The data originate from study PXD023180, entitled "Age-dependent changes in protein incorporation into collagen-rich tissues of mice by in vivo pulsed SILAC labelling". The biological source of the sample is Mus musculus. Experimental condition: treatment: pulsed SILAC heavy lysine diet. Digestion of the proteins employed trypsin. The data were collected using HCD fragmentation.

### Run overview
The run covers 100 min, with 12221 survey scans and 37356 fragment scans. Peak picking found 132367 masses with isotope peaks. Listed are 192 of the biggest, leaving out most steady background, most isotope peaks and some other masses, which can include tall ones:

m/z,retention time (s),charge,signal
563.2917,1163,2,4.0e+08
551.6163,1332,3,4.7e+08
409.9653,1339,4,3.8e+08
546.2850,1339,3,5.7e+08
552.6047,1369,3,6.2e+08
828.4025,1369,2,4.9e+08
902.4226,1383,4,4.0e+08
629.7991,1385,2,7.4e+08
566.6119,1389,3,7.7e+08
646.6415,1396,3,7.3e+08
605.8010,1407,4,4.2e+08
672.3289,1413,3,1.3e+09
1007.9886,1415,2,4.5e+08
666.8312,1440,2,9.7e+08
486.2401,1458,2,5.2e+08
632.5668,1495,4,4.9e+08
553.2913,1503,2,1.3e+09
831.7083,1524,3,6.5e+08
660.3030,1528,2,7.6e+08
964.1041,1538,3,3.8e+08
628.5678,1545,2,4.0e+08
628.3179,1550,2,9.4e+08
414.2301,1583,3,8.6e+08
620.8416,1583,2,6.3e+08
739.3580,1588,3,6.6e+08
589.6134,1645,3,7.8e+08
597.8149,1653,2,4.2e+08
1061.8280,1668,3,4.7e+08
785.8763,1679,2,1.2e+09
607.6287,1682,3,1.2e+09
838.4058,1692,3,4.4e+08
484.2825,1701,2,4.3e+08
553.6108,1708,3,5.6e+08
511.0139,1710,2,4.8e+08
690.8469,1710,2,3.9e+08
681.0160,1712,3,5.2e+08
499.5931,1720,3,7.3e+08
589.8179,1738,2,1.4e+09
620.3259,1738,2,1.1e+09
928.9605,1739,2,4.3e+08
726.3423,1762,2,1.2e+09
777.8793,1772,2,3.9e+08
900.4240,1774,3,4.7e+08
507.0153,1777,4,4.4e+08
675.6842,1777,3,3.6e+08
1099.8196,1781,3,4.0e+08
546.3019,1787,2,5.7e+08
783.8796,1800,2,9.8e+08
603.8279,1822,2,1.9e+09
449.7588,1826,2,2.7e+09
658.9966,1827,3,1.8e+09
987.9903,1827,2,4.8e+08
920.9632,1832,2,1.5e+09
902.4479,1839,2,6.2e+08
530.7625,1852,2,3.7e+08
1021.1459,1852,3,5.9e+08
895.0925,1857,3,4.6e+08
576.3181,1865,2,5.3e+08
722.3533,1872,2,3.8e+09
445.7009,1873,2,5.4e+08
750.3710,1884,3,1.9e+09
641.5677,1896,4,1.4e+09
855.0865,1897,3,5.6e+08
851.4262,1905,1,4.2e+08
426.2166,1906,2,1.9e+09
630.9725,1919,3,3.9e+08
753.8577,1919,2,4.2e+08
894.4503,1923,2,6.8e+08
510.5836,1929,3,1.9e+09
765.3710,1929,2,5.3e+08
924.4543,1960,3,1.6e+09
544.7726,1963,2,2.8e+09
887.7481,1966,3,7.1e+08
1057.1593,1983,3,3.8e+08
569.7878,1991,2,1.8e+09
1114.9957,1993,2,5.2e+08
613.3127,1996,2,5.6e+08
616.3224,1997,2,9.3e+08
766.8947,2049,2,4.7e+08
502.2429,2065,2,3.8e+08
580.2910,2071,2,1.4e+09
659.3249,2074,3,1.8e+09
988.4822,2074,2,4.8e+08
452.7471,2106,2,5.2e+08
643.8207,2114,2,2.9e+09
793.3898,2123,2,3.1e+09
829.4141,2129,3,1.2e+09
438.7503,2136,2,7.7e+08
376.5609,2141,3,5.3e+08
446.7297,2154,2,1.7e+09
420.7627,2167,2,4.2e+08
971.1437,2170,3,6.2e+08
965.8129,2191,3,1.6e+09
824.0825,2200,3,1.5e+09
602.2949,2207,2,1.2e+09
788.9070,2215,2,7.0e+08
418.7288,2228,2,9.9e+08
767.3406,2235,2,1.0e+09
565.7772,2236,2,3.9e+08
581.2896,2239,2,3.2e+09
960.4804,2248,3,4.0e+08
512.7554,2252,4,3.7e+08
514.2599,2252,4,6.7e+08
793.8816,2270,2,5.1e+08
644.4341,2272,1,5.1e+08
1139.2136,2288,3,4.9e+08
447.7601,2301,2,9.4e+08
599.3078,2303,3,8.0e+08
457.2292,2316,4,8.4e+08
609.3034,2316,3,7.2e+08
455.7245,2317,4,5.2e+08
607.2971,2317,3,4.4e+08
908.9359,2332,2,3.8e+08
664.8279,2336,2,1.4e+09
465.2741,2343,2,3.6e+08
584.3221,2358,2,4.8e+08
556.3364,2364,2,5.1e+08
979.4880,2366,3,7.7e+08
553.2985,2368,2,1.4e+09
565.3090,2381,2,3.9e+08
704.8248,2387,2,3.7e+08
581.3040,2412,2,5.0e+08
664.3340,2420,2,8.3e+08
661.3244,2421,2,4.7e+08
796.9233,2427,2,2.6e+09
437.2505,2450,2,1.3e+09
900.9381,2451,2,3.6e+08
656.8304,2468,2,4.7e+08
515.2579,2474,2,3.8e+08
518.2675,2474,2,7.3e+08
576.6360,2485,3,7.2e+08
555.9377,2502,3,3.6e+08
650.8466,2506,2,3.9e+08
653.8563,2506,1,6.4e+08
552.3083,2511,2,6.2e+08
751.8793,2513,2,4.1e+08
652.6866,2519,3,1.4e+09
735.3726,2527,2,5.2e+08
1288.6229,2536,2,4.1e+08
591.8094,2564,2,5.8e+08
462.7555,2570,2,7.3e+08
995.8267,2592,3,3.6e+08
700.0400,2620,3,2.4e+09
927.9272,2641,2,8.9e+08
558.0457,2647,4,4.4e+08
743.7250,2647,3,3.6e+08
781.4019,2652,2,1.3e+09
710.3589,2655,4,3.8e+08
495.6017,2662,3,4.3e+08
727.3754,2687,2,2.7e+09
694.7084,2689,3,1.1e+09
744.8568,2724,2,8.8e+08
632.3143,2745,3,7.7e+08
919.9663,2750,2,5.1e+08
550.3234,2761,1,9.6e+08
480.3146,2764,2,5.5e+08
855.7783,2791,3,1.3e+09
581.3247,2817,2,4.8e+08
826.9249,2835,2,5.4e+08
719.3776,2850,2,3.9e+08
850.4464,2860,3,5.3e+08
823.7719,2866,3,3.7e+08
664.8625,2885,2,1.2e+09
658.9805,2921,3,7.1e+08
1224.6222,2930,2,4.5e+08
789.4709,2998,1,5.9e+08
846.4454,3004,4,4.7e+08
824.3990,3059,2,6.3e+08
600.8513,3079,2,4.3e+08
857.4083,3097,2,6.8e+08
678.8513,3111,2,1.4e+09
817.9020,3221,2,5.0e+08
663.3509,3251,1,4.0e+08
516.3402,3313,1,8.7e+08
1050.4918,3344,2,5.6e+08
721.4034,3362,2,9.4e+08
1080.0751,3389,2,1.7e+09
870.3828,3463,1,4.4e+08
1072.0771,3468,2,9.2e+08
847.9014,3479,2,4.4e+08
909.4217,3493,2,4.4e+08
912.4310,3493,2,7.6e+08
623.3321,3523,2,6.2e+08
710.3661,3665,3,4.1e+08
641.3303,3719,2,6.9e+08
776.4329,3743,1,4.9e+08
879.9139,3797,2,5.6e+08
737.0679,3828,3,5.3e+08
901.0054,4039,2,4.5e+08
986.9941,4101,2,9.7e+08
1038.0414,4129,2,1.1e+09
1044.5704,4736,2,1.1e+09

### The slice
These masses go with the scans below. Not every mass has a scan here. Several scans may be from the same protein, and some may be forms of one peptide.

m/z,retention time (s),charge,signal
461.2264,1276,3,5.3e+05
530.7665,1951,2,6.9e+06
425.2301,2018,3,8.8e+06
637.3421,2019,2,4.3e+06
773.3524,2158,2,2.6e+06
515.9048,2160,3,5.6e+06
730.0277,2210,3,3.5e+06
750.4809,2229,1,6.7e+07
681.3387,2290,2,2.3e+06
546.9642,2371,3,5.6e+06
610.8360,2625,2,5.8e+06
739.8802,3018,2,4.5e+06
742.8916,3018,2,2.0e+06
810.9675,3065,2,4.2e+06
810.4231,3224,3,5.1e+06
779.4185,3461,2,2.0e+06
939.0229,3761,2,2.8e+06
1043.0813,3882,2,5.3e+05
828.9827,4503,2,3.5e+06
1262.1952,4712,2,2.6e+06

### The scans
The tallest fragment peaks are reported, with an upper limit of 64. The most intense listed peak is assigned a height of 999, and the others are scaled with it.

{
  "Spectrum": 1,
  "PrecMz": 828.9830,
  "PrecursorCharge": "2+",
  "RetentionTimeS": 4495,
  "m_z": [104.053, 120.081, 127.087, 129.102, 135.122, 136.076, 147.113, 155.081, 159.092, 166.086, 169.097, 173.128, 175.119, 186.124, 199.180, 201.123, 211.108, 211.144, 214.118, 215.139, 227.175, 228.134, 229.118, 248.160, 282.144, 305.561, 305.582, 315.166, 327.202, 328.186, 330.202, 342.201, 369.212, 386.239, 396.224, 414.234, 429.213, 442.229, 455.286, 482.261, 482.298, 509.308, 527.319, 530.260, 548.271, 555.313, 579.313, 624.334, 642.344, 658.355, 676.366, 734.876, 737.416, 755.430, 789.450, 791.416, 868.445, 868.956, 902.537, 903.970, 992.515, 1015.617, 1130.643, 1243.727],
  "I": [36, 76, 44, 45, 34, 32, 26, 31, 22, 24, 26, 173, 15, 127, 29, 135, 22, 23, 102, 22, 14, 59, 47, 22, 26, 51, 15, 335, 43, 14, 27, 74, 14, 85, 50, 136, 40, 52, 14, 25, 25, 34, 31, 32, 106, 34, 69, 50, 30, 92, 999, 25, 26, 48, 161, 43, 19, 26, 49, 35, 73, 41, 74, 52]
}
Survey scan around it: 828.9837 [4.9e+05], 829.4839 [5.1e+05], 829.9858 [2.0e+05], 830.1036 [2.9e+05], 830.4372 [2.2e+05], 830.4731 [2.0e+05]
Call: SINVLDLIIPPSFTK - very high, 99%
Peak assignments: 120.081 [Imm-F] | 129.102 [y1-H2O] | 147.113 [y1] | 173.128 [a2] | 186.124 [internal NV-CO] | 199.180 [internal LI-CO] | 201.123 [b2] | 211.144 [internal IP] | 214.118 [internal NV] | 227.175 [internal LI] | 228.134 [internal IN] | 229.118 [internal LD] | 248.160 [y2] | 282.144 [internal PPS] | 315.166 [b3] | 327.202 [internal INV] | 328.186 [internal VLD] | 342.201 [internal LDL] | 386.239 [a4] | 396.224 [b4-H2O] | 414.234 [b4] | 429.213 [internal PPSF] | 442.229 [internal NVLD] | 455.286 [internal LDLI] | 482.261 [y4] | 509.308 [b5-H2O] | 527.319 [b5] | 530.260 [internal PPSFT] | 579.313 [y5] | 624.334 [b6-H2O] | 642.344 [b6] | 658.355 [y6-H2O] | 676.366 [y6] | 737.416 [b7-H2O] | 755.430 [b7] | 789.450 [y7] | 902.537 [y8] | 1015.617 [y9] | 1130.643 [y10] | 1243.727 [y11]

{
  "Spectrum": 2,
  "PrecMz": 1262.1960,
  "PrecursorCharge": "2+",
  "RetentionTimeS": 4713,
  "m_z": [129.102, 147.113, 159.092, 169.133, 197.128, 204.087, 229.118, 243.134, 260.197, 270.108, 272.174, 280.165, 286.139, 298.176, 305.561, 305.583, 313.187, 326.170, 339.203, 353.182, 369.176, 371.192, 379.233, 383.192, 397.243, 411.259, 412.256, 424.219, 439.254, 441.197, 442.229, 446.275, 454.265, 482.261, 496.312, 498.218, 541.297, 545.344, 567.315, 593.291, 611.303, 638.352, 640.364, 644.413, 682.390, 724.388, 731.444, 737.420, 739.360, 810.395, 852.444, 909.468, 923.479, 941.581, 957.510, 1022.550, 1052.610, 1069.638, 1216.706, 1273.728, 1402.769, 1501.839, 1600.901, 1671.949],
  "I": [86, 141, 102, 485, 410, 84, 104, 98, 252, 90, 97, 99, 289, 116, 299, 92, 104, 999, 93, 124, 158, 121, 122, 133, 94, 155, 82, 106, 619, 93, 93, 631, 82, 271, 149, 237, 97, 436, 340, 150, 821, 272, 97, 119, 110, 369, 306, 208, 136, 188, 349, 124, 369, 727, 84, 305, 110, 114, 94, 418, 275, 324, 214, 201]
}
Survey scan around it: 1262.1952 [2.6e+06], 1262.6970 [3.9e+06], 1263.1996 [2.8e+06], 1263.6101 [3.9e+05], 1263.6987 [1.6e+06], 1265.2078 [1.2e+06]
Call: IGDPVELQAVVEGFQPISVVWLK - very high, 99%
Peak assignments: 129.102 [y1-H2O] | 147.113 [y1] | 159.092 [Imm-W] | 169.133 [internal PV-CO] | 197.128 [internal PV] | 229.118 [internal VE] | 243.134 [internal EL] | 260.197 [y2] | 270.108 [internal GDP] | 280.165 [internal PIS-H2O] | 286.139 [b3] | 298.176 [internal PIS] | 313.187 [internal LQA] | 326.170 [internal PVE] | 339.203 [internal QPI] | 353.182 [internal ELQ-H2O] | 369.176 [internal GDPV] | 371.192 [internal ELQ] | 383.192 [b4] | 397.243 [internal PISV] | 412.256 [internal LQAV] | 439.254 [internal PVEL] | 441.197 [internal DPVE] | 442.229 [internal ELQA] | 446.275 [y3] | 454.265 [a5] | 482.261 [b5] | 496.312 [internal PISVV] | 545.344 [y4] | 567.315 [internal PVELQ] | 593.291 [b6-H2O] | 611.303 [b6] | 638.352 [internal PVELQA] | 644.413 [y5] | 682.390 [internal PISVVW] | 724.388 [b7] | 731.444 [y6] | 852.444 [b8] | 923.479 [b9] | 941.581 [y8] | 1022.550 [b10] | 1052.610 [y9-NH3] | 1069.638 [y9] | 1216.706 [y10] | 1273.728 [y11] | 1402.769 [y12] | 1501.839 [y13] | 1600.901 [y14] | 1671.949 [y15]

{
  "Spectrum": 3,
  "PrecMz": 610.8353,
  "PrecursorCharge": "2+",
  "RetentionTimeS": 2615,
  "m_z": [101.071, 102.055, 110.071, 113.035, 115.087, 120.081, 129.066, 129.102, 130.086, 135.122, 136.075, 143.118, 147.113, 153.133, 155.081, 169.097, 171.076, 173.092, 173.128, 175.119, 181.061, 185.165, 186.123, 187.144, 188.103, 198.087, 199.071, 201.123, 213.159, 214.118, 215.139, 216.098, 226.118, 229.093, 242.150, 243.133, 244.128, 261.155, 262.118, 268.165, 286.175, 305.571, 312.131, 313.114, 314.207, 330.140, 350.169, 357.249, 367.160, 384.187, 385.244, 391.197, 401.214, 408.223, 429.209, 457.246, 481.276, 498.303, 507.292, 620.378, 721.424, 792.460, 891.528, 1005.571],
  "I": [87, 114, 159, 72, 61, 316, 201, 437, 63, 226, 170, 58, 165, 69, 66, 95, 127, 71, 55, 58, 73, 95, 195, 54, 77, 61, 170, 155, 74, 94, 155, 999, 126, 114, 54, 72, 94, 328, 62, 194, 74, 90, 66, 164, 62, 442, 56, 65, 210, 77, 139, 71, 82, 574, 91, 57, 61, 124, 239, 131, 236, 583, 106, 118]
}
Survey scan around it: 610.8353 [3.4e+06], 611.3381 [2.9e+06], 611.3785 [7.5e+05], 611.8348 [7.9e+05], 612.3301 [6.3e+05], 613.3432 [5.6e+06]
Call: TNNVATLVFNK - very high, 99%
Peak assignments: 120.081 [Imm-F] | 129.102 [y1-H2O] | 130.086 [y1-NH3] | 147.113 [y1] | 155.081 [internal AT-H2O] | 173.092 [internal AT] | 185.165 [internal LV-CO] | 186.123 [internal NV-CO] | 187.144 [internal TL-CO] | 188.103 [a2] | 198.087 [b2-H2O] | 199.071 [b2-NH3] | 213.159 [internal LV] | 214.118 [internal NV] | 215.139 [internal TL] | 216.098 [b2] | 229.093 [internal NN] | 244.128 [y2-NH3] | 261.155 [y2] | 262.118 [internal FN] | 268.165 [internal ATL-H2O] | 286.175 [internal ATL] | 312.131 [b3-H2O] | 313.114 [b3-NH3] | 314.207 [internal TLV] | 330.140 [b3] | 385.244 [internal VATL] | 391.197 [y3-NH3] | 401.214 [a4] | 408.223 [y3] | 429.209 [b4] | 507.292 [y4] | 620.378 [y5] | 721.424 [y6] | 792.460 [y7] | 891.528 [y8] | 1005.571 [y9]

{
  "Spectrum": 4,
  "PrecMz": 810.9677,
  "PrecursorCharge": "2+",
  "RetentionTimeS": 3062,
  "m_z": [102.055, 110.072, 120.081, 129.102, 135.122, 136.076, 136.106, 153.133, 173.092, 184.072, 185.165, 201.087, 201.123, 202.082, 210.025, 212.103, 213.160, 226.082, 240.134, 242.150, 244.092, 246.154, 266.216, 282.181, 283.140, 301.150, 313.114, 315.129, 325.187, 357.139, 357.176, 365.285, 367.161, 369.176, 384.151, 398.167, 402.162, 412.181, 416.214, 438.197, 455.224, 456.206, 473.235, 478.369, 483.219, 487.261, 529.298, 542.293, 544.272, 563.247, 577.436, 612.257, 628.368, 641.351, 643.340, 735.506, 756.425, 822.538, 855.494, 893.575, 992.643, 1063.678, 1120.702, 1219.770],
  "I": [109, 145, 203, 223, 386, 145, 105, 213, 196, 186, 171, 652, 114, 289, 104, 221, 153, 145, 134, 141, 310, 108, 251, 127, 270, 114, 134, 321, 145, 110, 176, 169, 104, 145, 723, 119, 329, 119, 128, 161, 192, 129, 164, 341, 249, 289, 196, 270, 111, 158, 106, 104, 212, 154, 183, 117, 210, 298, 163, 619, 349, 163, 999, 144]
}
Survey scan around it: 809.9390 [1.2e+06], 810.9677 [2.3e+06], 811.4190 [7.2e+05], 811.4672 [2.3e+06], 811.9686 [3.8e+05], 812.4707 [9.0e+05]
Call: AENSVGAVASSAVLVIK(+6) - very high, 99%
Peak assignments: 102.055 [Imm-E] | 135.122 [y1-H2O] | 136.106 [y1-NH3] | 153.133 [y1] | 173.092 [a2] | 184.072 [internal NS-H2O] | 185.165 [internal VL-CO] | 201.087 [b2] | 202.082 [internal NS] | 213.160 [internal VL] | 226.082 [internal EN-H2O] | 242.150 [internal AVA] | 244.092 [internal EN] | 266.216 [y2] | 283.140 [internal NSV-H2O] | 301.150 [internal NSV] | 315.129 [b3] | 365.285 [y3] | 384.151 [b4-H2O] | 402.162 [b4] | 478.369 [y4] | 483.219 [b5-H2O] | 577.436 [y5] | 612.257 [b7-NH3] | 735.506 [y7] | 822.538 [y8] | 893.575 [y9] | 992.643 [y10] | 1063.678 [y11] | 1120.702 [y12] | 1219.770 [y13]

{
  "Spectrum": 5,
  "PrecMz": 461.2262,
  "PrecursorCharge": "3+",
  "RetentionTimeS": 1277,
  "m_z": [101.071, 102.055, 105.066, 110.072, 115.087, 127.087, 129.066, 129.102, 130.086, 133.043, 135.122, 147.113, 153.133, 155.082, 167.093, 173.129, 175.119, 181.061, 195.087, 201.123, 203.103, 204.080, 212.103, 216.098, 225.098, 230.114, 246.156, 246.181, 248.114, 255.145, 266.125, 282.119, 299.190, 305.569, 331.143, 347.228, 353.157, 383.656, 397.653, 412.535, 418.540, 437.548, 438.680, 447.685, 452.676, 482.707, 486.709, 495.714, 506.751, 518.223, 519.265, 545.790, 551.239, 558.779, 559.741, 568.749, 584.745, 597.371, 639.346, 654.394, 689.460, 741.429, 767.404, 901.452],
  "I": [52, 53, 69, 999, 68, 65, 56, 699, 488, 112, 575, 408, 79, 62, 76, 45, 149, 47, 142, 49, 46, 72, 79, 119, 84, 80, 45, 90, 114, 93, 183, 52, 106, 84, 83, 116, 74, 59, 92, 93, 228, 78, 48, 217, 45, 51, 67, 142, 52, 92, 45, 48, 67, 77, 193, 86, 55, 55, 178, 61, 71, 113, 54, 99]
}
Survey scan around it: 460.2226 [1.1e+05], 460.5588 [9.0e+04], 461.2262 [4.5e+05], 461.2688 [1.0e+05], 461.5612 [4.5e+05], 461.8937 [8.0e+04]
Call: AGHSQC(cam)SGHLTVK - very high, 99%
Peak assignments: 101.071 [a2] | 110.072 [Imm-H] | 129.066 [b2] | 129.102 [y1-H2O] | 130.086 [y1-NH3] | 133.043 [Imm-C(cam)] | 147.113 [y1] | 167.093 [internal GH-CO] | 173.129 [internal TV-CO] | 195.087 [internal GH] | 201.123 [internal TV] | 216.098 [internal SQ] | 225.098 [internal HS] | 246.181 [y2] | 248.114 [b3-H2O] | 266.125 [b3] | 282.119 [internal GHS] | 299.190 [y5++] | 347.228 [y3] | 353.157 [b4] | 418.540 [y11+++] | 437.548 [y12+++] | 452.676 [b9-H2O++] | 506.751 [y9-NH3++] | 518.223 [b10++] | 558.779 [y10++] | 559.741 [b11-H2O++] | 568.749 [b11++] | 597.371 [y5] | 654.394 [y6] | 741.429 [y7] | 901.452 [y8]

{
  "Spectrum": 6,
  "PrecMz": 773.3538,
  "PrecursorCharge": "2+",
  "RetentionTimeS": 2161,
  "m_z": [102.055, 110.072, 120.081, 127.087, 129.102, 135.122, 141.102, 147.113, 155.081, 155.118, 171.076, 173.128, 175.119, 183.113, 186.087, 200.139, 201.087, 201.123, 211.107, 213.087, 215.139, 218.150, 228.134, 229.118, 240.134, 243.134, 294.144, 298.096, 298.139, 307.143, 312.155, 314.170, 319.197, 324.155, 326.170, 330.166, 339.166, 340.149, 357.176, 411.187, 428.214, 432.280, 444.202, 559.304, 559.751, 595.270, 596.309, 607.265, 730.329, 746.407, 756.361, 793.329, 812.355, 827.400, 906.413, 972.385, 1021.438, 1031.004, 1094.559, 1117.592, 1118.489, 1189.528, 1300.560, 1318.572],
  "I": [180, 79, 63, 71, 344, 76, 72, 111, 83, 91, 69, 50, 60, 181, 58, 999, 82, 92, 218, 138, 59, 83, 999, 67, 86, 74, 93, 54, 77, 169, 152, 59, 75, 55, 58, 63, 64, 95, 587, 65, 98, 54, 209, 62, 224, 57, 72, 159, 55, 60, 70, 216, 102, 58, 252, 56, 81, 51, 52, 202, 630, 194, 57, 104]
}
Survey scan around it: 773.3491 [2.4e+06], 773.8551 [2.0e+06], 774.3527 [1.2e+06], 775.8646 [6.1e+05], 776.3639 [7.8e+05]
Call: NLEAPDIGEYHC(cam)K - very high, 99%
Peak assignments: 102.055 [Imm-E] | 110.072 [Imm-H] | 129.102 [y1-H2O] | 147.113 [y1] | 200.139 [a2] | 201.087 [internal EA] | 201.123 [internal DI-CO] | 211.107 [b2-NH3] | 213.087 [internal PD] | 215.139 [internal LE-CO] | 228.134 [b2] | 229.118 [internal DI] | 243.134 [internal LE] | 298.096 [internal HC(cam)] | 298.139 [internal EAP] | 307.143 [y2] | 314.170 [internal LEA] | 326.170 [internal PDI] | 339.166 [b3-H2O] | 340.149 [b3-NH3] | 357.176 [b3] | 411.187 [b4-NH3] | 428.214 [b4] | 444.202 [y3] | 559.751 [y9++] | 595.270 [y10++] | 607.265 [y4] | 793.329 [y6] | 906.413 [y7] | 1021.438 [y8] | 1118.489 [y9] | 1189.528 [y10] | 1300.560 [y11-H2O] | 1318.572 [y11]

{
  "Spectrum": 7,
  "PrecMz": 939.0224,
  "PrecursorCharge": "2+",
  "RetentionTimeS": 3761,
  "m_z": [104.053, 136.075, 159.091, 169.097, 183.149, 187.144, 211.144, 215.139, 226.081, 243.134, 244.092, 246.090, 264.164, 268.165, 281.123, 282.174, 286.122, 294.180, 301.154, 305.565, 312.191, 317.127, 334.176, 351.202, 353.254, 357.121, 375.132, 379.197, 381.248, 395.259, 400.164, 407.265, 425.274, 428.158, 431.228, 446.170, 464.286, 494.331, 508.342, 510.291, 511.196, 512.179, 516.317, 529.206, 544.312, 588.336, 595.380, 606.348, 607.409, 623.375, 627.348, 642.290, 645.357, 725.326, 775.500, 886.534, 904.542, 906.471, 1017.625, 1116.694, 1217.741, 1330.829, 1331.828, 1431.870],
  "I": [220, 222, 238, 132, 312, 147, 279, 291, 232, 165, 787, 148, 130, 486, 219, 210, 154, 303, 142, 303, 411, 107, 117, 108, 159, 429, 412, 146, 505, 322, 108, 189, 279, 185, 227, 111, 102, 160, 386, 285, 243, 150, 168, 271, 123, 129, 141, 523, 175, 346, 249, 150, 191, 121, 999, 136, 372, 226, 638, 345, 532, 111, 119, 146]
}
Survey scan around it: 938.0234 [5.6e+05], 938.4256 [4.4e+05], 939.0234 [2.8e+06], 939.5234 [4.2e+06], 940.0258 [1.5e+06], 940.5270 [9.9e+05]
Call: ENMATLTVLEPAVIIEK(+6) - very high, 99%
Peak assignments: 104.053 [Imm-M] | 169.097 [internal PA] | 187.144 [internal TL-CO] | 215.139 [internal TL] | 226.081 [b2-H2O] | 243.134 [internal LE] | 244.092 [b2] | 246.090 [internal NM] | 264.164 [y2-H2O] | 268.165 [internal PAV] | 282.174 [y2] | 317.127 [internal NMA] | 357.121 [b3-H2O] | 375.132 [b3] | 381.248 [internal PAVI] | 395.259 [y3] | 428.158 [b4-H2O] | 446.170 [b4] | 494.331 [internal PAVII] | 508.342 [y4] | 529.206 [b5-H2O] | 607.409 [y5] | 623.375 [internal PAVIIE] | 642.290 [b6-H2O] | 775.500 [y7] | 886.534 [y8-H2O] | 904.542 [y8] | 1017.625 [y9] | 1116.694 [y10] | 1217.741 [y11] | 1330.829 [y12] | 1331.828 [y12 isotope] | 1431.870 [y13]

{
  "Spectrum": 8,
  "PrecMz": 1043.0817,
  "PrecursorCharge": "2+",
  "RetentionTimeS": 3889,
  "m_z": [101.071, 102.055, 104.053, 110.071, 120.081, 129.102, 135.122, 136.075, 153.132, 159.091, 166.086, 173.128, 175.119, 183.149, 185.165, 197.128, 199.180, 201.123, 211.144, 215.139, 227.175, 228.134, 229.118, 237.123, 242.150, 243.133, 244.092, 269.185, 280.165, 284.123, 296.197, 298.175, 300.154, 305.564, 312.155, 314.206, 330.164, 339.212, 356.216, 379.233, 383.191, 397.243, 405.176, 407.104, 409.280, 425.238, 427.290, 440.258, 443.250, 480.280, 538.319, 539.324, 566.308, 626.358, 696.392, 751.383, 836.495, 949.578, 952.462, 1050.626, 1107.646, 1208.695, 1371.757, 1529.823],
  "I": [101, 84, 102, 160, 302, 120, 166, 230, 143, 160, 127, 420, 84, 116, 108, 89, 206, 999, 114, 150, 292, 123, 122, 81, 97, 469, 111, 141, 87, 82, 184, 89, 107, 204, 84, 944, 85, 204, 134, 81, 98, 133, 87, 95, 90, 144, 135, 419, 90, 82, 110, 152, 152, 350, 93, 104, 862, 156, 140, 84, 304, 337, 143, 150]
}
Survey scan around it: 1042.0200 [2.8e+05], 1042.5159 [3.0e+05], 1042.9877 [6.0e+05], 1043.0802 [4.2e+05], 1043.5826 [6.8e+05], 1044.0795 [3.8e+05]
Call: SIILEGTYTGTLPISVTWK(+6) - very high, 99%
Peak assignments: 102.055 [Imm-E] | 135.122 [y1-H2O] | 136.075 [Imm-Y] | 153.132 [y1] | 159.091 [Imm-W] | 173.128 [a2] | 183.149 [internal LP-CO] | 197.128 [internal TL-H2O] | 199.180 [internal II-CO] | 201.123 [b2] | 211.144 [internal LP] | 215.139 [internal TL] | 227.175 [internal II] | 243.133 [internal LE] | 280.165 [internal PIS-H2O] | 296.197 [b3-H2O] | 298.175 [internal PIS] | 300.154 [internal LEG] | 314.206 [b3] | 339.212 [y2] | 356.216 [internal ILE] | 397.243 [internal PISV] | 409.280 [b4-H2O] | 427.290 [b4] | 440.258 [y3] | 538.319 [b5-H2O] | 539.324 [y4] | 626.358 [y5] | 696.392 [b7-H2O] | 836.495 [y7] | 949.578 [y8] | 1050.626 [y9] | 1107.646 [y10] | 1208.695 [y11] | 1371.757 [y12] | 1529.823 [y14]

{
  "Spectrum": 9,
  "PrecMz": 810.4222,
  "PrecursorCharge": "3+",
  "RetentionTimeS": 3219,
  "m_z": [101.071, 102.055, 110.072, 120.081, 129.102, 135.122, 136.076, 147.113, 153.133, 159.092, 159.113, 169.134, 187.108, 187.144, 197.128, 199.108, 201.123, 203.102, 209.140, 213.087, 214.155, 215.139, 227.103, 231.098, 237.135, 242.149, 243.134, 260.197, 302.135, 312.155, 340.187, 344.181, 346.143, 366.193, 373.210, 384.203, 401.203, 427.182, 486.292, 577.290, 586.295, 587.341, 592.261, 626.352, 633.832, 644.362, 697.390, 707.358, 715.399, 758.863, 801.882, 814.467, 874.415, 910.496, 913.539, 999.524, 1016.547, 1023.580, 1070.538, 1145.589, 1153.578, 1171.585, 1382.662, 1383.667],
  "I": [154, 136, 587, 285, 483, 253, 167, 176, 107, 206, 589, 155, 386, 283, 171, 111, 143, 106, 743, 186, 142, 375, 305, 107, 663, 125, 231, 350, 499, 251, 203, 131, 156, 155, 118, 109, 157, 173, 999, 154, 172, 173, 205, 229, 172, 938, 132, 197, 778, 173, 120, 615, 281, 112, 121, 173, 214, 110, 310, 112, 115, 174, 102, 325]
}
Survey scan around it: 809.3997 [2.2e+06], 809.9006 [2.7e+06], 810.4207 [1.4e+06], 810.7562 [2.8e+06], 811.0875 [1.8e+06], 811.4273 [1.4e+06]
Call: SVDVTEKDPVTLECVVAGTPELK - very high, 99%
Peak assignments: 102.055 [Imm-E] | 129.102 [y1-H2O] | 147.113 [y1] | 159.113 [a2] | 169.134 [internal PV-CO] | 187.108 [b2] | 187.144 [internal TL-CO] | 197.128 [internal PV] | 199.108 [internal TP] | 201.123 [internal VT] | 203.102 [internal TE-CO] | 213.087 [internal DP] | 215.139 [internal TL] | 227.103 [internal PE] | 231.098 [internal TE] | 243.134 [internal LE] | 260.197 [y2] | 302.135 [b3] | 312.155 [internal DPV] | 340.187 [internal PEL] | 344.181 [internal TLE] | 346.143 [internal LEC] | 373.210 [a4] | 401.203 [b4] | 486.292 [y4] | 577.290 [b11-H2O++] | 586.295 [b11++] | 587.341 [y5] | 626.352 [y6-H2O] | 633.832 [b12-H2O++] | 644.362 [y6] | 697.390 [y7-H2O] | 707.358 [b13++] | 715.399 [y7] | 758.863 [b14++] | 814.467 [y8] | 874.415 [b8] | 913.539 [y9] | 999.524 [y10-NH3] | 1016.547 [y10] | 1070.538 [b10] | 1145.589 [y11] | 1153.578 [b11-H2O] | 1171.585 [b11]

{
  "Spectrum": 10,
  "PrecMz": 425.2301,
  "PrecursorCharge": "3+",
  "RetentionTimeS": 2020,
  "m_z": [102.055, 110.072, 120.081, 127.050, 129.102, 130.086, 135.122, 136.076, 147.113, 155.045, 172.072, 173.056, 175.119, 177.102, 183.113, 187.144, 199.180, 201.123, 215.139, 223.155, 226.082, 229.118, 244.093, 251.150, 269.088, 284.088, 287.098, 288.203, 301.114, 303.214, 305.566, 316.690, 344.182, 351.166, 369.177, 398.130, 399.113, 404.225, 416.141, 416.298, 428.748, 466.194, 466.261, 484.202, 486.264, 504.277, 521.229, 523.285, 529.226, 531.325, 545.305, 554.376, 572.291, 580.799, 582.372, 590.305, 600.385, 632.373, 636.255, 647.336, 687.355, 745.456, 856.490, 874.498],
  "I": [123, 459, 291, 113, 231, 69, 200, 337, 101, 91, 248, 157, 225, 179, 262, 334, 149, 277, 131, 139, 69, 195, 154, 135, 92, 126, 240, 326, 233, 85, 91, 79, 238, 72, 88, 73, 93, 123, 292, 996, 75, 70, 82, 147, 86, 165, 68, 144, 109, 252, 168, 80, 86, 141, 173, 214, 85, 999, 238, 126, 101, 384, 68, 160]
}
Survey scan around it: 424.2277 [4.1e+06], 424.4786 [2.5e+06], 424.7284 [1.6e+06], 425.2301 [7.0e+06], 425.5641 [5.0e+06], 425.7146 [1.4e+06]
Call: LDGNEITDLRK - very high, 99%
Peak assignments: 102.055 [Imm-E] | 129.102 [y1-H2O] | 130.086 [y1-NH3] | 147.113 [y1] | 201.123 [a2] | 229.118 [b2] | 287.098 [internal DGN] | 301.114 [internal GNE] | 303.214 [y2] | 316.690 [y5++] | 344.182 [internal EIT] | 416.141 [internal DGNE] | 416.298 [y3] | 428.748 [y7-H2O++] | 486.264 [y8-NH3++] | 523.285 [y9++] | 529.226 [b5] | 531.325 [y4] | 572.291 [y10-NH3++] | 580.799 [y10++] | 632.373 [y5] | 745.456 [y6] | 856.490 [y7-H2O] | 874.498 [y7]

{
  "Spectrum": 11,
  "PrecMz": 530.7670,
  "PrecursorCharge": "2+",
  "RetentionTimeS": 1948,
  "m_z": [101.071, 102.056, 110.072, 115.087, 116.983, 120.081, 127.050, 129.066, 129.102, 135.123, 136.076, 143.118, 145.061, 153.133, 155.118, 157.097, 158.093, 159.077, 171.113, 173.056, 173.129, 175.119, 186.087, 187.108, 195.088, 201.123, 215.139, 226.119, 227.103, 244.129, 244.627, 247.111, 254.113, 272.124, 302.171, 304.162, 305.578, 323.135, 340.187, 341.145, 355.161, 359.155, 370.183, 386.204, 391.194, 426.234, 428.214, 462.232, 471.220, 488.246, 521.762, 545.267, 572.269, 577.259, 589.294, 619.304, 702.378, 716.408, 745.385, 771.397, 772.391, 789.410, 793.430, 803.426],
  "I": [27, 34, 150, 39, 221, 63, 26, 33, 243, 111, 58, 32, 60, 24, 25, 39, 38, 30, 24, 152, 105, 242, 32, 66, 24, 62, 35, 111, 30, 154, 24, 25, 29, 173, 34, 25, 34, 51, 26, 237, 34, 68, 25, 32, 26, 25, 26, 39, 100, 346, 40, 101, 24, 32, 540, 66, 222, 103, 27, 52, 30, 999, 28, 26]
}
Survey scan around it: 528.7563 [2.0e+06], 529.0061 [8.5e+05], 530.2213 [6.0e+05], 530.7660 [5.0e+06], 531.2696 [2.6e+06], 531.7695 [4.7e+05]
Call: DGVSITPSER - very high, 99%
Peak assignments: 102.056 [Imm-E] | 129.102 [internal GV-CO] | 145.061 [a2] | 157.097 [internal GV] | 158.093 [y1-NH3] | 173.056 [b2] | 173.129 [internal SI-CO] | 175.119 [y1] | 187.108 [internal VS] | 201.123 [internal SI] | 215.139 [internal IT] | 244.129 [a3] | 254.113 [b3-H2O] | 272.124 [b3] | 302.171 [internal SIT] | 304.162 [y2] | 341.145 [b4-H2O] | 359.155 [b4] | 386.204 [y7-H2O++] | 391.194 [y3] | 471.220 [y4-NH3] | 488.246 [y4] | 521.762 [precursor-H2O++] | 572.269 [y5-NH3] | 589.294 [y5] | 702.378 [y6] | 771.397 [y7-H2O] | 772.391 [y7-NH3] | 789.410 [y7]

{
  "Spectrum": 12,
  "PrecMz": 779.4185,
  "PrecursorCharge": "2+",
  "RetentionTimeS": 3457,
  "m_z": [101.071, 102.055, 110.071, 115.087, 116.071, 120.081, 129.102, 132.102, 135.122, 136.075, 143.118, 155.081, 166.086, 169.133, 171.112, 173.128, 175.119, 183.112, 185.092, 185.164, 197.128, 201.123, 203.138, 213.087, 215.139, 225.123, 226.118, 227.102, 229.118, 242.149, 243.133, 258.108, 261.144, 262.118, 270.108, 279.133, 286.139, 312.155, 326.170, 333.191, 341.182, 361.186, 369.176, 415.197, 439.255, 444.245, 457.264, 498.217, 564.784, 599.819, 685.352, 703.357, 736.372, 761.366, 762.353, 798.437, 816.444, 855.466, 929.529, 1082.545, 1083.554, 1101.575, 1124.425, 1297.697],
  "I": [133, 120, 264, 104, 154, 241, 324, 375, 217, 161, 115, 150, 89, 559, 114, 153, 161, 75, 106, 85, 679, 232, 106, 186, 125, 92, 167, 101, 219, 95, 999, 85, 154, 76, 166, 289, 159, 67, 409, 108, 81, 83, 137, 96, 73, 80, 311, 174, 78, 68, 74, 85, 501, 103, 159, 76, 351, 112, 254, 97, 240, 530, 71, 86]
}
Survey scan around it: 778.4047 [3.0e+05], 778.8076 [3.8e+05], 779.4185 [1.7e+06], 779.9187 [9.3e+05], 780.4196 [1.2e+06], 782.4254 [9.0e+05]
Call: KLSDASTLIGDPVEL - very high, 99%
Peak assignments: 102.055 [Imm-E] | 132.102 [y1] | 243.133 [y2-H2O] | 261.144 [y2] | 270.108 [internal GDP] | 286.139 [internal IGD] | 312.155 [internal DPV] | 326.170 [internal PVE] | 369.176 [internal GDPV] | 439.255 [y4-H2O] | 444.245 [b4] | 457.264 [y4] | 599.819 [b12++] | 685.352 [b7-H2O] | 703.357 [b7] | 798.437 [b8-H2O] | 816.444 [b8] | 929.529 [b9] | 1101.575 [b11] | 1297.697 [b13]

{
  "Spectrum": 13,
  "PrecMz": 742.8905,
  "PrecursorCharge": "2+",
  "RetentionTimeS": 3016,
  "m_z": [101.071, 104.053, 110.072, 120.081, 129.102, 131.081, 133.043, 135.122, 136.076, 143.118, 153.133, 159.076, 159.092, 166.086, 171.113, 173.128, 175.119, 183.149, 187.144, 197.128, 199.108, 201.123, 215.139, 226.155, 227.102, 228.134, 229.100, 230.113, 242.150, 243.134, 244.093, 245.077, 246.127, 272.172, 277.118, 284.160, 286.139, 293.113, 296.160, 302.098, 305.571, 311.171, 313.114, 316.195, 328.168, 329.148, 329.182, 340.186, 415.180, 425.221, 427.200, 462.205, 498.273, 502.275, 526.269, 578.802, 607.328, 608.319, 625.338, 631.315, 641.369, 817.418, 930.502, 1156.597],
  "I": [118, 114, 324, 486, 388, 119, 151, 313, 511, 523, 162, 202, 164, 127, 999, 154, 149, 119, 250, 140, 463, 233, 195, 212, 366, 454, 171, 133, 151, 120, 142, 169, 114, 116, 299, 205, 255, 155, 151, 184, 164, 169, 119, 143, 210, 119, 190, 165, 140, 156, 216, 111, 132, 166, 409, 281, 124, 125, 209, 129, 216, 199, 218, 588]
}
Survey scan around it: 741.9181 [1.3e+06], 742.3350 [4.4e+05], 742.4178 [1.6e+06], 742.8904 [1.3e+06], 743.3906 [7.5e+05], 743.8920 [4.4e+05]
Call: VAGTPELSVEWYK(+6) - very high, 99%
Peak assignments: 135.122 [y1-H2O] | 136.076 [Imm-Y] | 143.118 [a2] | 153.133 [y1] | 159.092 [Imm-W] | 171.113 [b2] | 228.134 [b3] | 230.113 [internal AGT] | 311.171 [b4-H2O] | 316.195 [y2] | 329.182 [b4] | 340.186 [internal PEL] | 502.275 [y3] | 578.802 [y9++] | 631.315 [y4] | 817.418 [y6] | 930.502 [y7] | 1156.597 [y9]

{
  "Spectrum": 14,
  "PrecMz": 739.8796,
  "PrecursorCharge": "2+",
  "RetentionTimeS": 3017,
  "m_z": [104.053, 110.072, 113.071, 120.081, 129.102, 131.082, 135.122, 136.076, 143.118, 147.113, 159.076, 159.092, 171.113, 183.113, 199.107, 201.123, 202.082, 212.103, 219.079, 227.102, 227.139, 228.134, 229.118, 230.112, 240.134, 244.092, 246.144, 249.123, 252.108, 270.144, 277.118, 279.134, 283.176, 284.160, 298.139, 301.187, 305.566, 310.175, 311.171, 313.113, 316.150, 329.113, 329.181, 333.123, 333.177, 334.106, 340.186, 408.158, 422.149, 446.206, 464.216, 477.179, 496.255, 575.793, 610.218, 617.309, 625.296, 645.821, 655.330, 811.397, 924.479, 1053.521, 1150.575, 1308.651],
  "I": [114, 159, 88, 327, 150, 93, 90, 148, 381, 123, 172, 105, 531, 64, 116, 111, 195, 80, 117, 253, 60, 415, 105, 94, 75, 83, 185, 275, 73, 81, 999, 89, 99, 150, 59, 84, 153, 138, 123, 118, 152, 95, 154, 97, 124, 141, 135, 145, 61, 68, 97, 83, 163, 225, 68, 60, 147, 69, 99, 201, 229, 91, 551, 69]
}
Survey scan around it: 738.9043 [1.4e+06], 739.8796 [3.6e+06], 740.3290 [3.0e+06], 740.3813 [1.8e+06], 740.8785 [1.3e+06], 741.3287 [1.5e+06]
Relative to scan 13, this peptide measures about 6.02 Da lighter. Recurring here: that scan's b2, b3 and b4. Shifted by that mass: scan 13's y1 to 147.113, y2 to 310.175, y3 to 496.255, y4 to 625.296, y6 to 811.397.
Call: VAGTPELSVEWYK - very high, 99%
Peak assignments: 129.102 [y1-H2O] | 136.076 [Imm-Y] | 143.118 [a2] | 147.113 [y1] | 159.092 [Imm-W] | 171.113 [b2] | 212.103 [internal AGT-H2O] | 228.134 [b3] | 230.112 [internal AGT] | 298.139 [internal SVE-H2O] | 301.187 [a4] | 310.175 [y2] | 311.171 [b4-H2O] | 316.150 [internal SVE] | 329.181 [b4] | 340.186 [internal PEL] | 496.255 [y3] | 575.793 [y9++] | 617.309 [y10-H2O++] | 625.296 [y4] | 645.821 [y11-H2O++] | 655.330 [internal PELSVE] | 811.397 [y6] | 924.479 [y7] | 1053.521 [y8] | 1150.575 [y9] | 1308.651 [y11]

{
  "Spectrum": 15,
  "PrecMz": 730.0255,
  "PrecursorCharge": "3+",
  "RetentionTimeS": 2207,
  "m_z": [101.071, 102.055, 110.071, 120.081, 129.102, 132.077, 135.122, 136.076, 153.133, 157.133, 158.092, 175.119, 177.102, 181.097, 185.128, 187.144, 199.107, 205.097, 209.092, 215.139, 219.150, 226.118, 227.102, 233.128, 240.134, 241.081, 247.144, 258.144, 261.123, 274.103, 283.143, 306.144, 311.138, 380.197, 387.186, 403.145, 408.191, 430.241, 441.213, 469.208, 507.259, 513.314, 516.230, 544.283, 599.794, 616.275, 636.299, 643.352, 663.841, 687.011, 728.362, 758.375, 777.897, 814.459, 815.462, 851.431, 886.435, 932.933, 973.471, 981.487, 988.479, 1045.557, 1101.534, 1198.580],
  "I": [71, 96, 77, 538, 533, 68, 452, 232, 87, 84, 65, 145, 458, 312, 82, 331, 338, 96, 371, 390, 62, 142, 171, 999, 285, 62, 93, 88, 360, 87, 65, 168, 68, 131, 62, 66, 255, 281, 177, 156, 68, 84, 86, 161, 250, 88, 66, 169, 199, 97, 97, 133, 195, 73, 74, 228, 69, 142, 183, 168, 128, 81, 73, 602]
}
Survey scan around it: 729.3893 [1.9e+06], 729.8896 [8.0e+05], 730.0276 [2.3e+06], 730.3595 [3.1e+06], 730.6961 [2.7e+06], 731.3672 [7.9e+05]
Call: EPPYFVEKPQSQDVNPGTR - very high, 99%
Peak assignments: 101.071 [Imm-Q] | 102.055 [a1] | 120.081 [Imm-F] | 136.076 [Imm-Y] | 158.092 [y1-NH3] | 175.119 [y1] | 199.107 [a2] | 209.092 [b2-H2O] | 219.150 [internal FV-CO] | 226.118 [internal PQ] | 227.102 [b2] | 233.128 [internal PY-CO] | 240.134 [internal EK-H2O] | 247.144 [internal FV] | 258.144 [internal EK] | 261.123 [internal PY] | 283.143 [internal YF-CO] | 306.144 [b3-H2O] | 311.138 [internal YF] | 408.191 [internal PYF] | 430.241 [y4] | 469.208 [b4-H2O] | 507.259 [internal PYFV] | 544.283 [y5] | 599.794 [y11++] | 616.275 [b5-H2O] | 636.299 [internal PYFVE] | 643.352 [y6] | 663.841 [y12++] | 687.011 [y18+++] | 728.362 [y13++] | 758.375 [y7] | 777.897 [y14++] | 851.431 [y15++] | 886.435 [y8] | 973.471 [y9] | 981.487 [y17++] | 1101.534 [y10] | 1198.580 [y11]

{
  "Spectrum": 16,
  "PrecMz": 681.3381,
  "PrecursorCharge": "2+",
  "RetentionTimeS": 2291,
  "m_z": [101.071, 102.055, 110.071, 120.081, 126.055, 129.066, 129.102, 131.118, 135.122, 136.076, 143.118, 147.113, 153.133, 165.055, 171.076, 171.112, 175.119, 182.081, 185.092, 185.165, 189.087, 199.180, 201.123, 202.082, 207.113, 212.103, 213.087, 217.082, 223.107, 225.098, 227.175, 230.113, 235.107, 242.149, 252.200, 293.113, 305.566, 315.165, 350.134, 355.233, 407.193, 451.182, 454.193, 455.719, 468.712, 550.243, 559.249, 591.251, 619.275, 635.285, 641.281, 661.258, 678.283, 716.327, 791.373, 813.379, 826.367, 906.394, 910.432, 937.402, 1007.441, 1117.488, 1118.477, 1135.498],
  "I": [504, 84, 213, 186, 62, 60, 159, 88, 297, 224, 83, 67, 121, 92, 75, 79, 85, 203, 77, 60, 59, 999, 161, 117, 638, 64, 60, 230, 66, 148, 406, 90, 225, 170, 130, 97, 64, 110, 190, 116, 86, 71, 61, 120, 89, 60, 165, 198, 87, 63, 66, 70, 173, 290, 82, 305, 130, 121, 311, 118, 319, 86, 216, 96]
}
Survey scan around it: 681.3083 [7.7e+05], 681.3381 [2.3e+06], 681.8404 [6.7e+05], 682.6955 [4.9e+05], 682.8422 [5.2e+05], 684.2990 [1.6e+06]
Call: ILQTDLSHSGQY - very high, 99%
Peak assignments: 101.071 [Imm-Q] | 110.071 [Imm-H] | 136.076 [Imm-Y] | 182.081 [y1] | 199.180 [a2] | 227.175 [b2] | 293.113 [y2-NH3] | 350.134 [y3-NH3] | 355.233 [b3] | 454.193 [y4] | 559.249 [y10-H2O++] | 591.251 [y5] | 661.258 [y6-NH3] | 678.283 [y6] | 791.373 [y7] | 906.394 [y8] | 1007.441 [y9] | 1117.488 [y10-H2O] | 1118.477 [y10-NH3] | 1135.498 [y10]

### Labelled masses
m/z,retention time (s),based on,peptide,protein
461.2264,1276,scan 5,AGHSQC(cam)SGHLTVK,Ttn
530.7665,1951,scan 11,DGVSITPSER,Ttn
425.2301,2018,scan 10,LDGNEITDLRK,Ttn
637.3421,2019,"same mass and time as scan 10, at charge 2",LDGNEITDLRK,Ttn
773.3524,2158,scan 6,NLEAPDIGEYHC(cam)K,Ttn
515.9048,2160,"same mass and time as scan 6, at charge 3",NLEAPDIGEYHC(cam)K,Ttn
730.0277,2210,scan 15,EPPYFVEKPQSQDVNPGTR,Ttn
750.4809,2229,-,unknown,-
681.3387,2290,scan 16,ILQTDLSHSGQY,Ttn
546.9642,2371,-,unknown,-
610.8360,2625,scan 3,TNNVATLVFNK,Ttn
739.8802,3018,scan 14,VAGTPELSVEWYK,Ttn
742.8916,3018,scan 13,VAGTPELSVEWYK(+6),Ttn
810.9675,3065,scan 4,AENSVGAVASSAVLVIK(+6),Ttn
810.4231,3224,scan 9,SVDVTEKDPVTLECVVAGTPELK,Ttn
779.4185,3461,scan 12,KLSDASTLIGDPVEL,Ttn
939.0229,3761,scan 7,ENMATLTVLEPAVIIEK(+6),Ttn
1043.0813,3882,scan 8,SIILEGTYTGTLPISVTWK(+6),Ttn
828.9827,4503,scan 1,SINVLDLIIPPSFTK,Ttn
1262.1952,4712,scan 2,IGDPVELQAVVEGFQPISVVWLK,Ttn

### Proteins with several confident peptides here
- Scans 1, 2, 3, 4, 5, 6, 7, 8, 9, 10, 11, 12, 13, 14, 15 and 16: 15 peptides of Titin (Ttn, A2ASS6). These scans cover residues 5553-5567, 5641-5672, 5785-5795, 6037-6059, 6581-6597, 6615-6627, 6890-6908, 6910-6919, 7018-7028, 7122-7133, 7407-7419, 7444-7474 and 7982-7998 of its 35213 residues.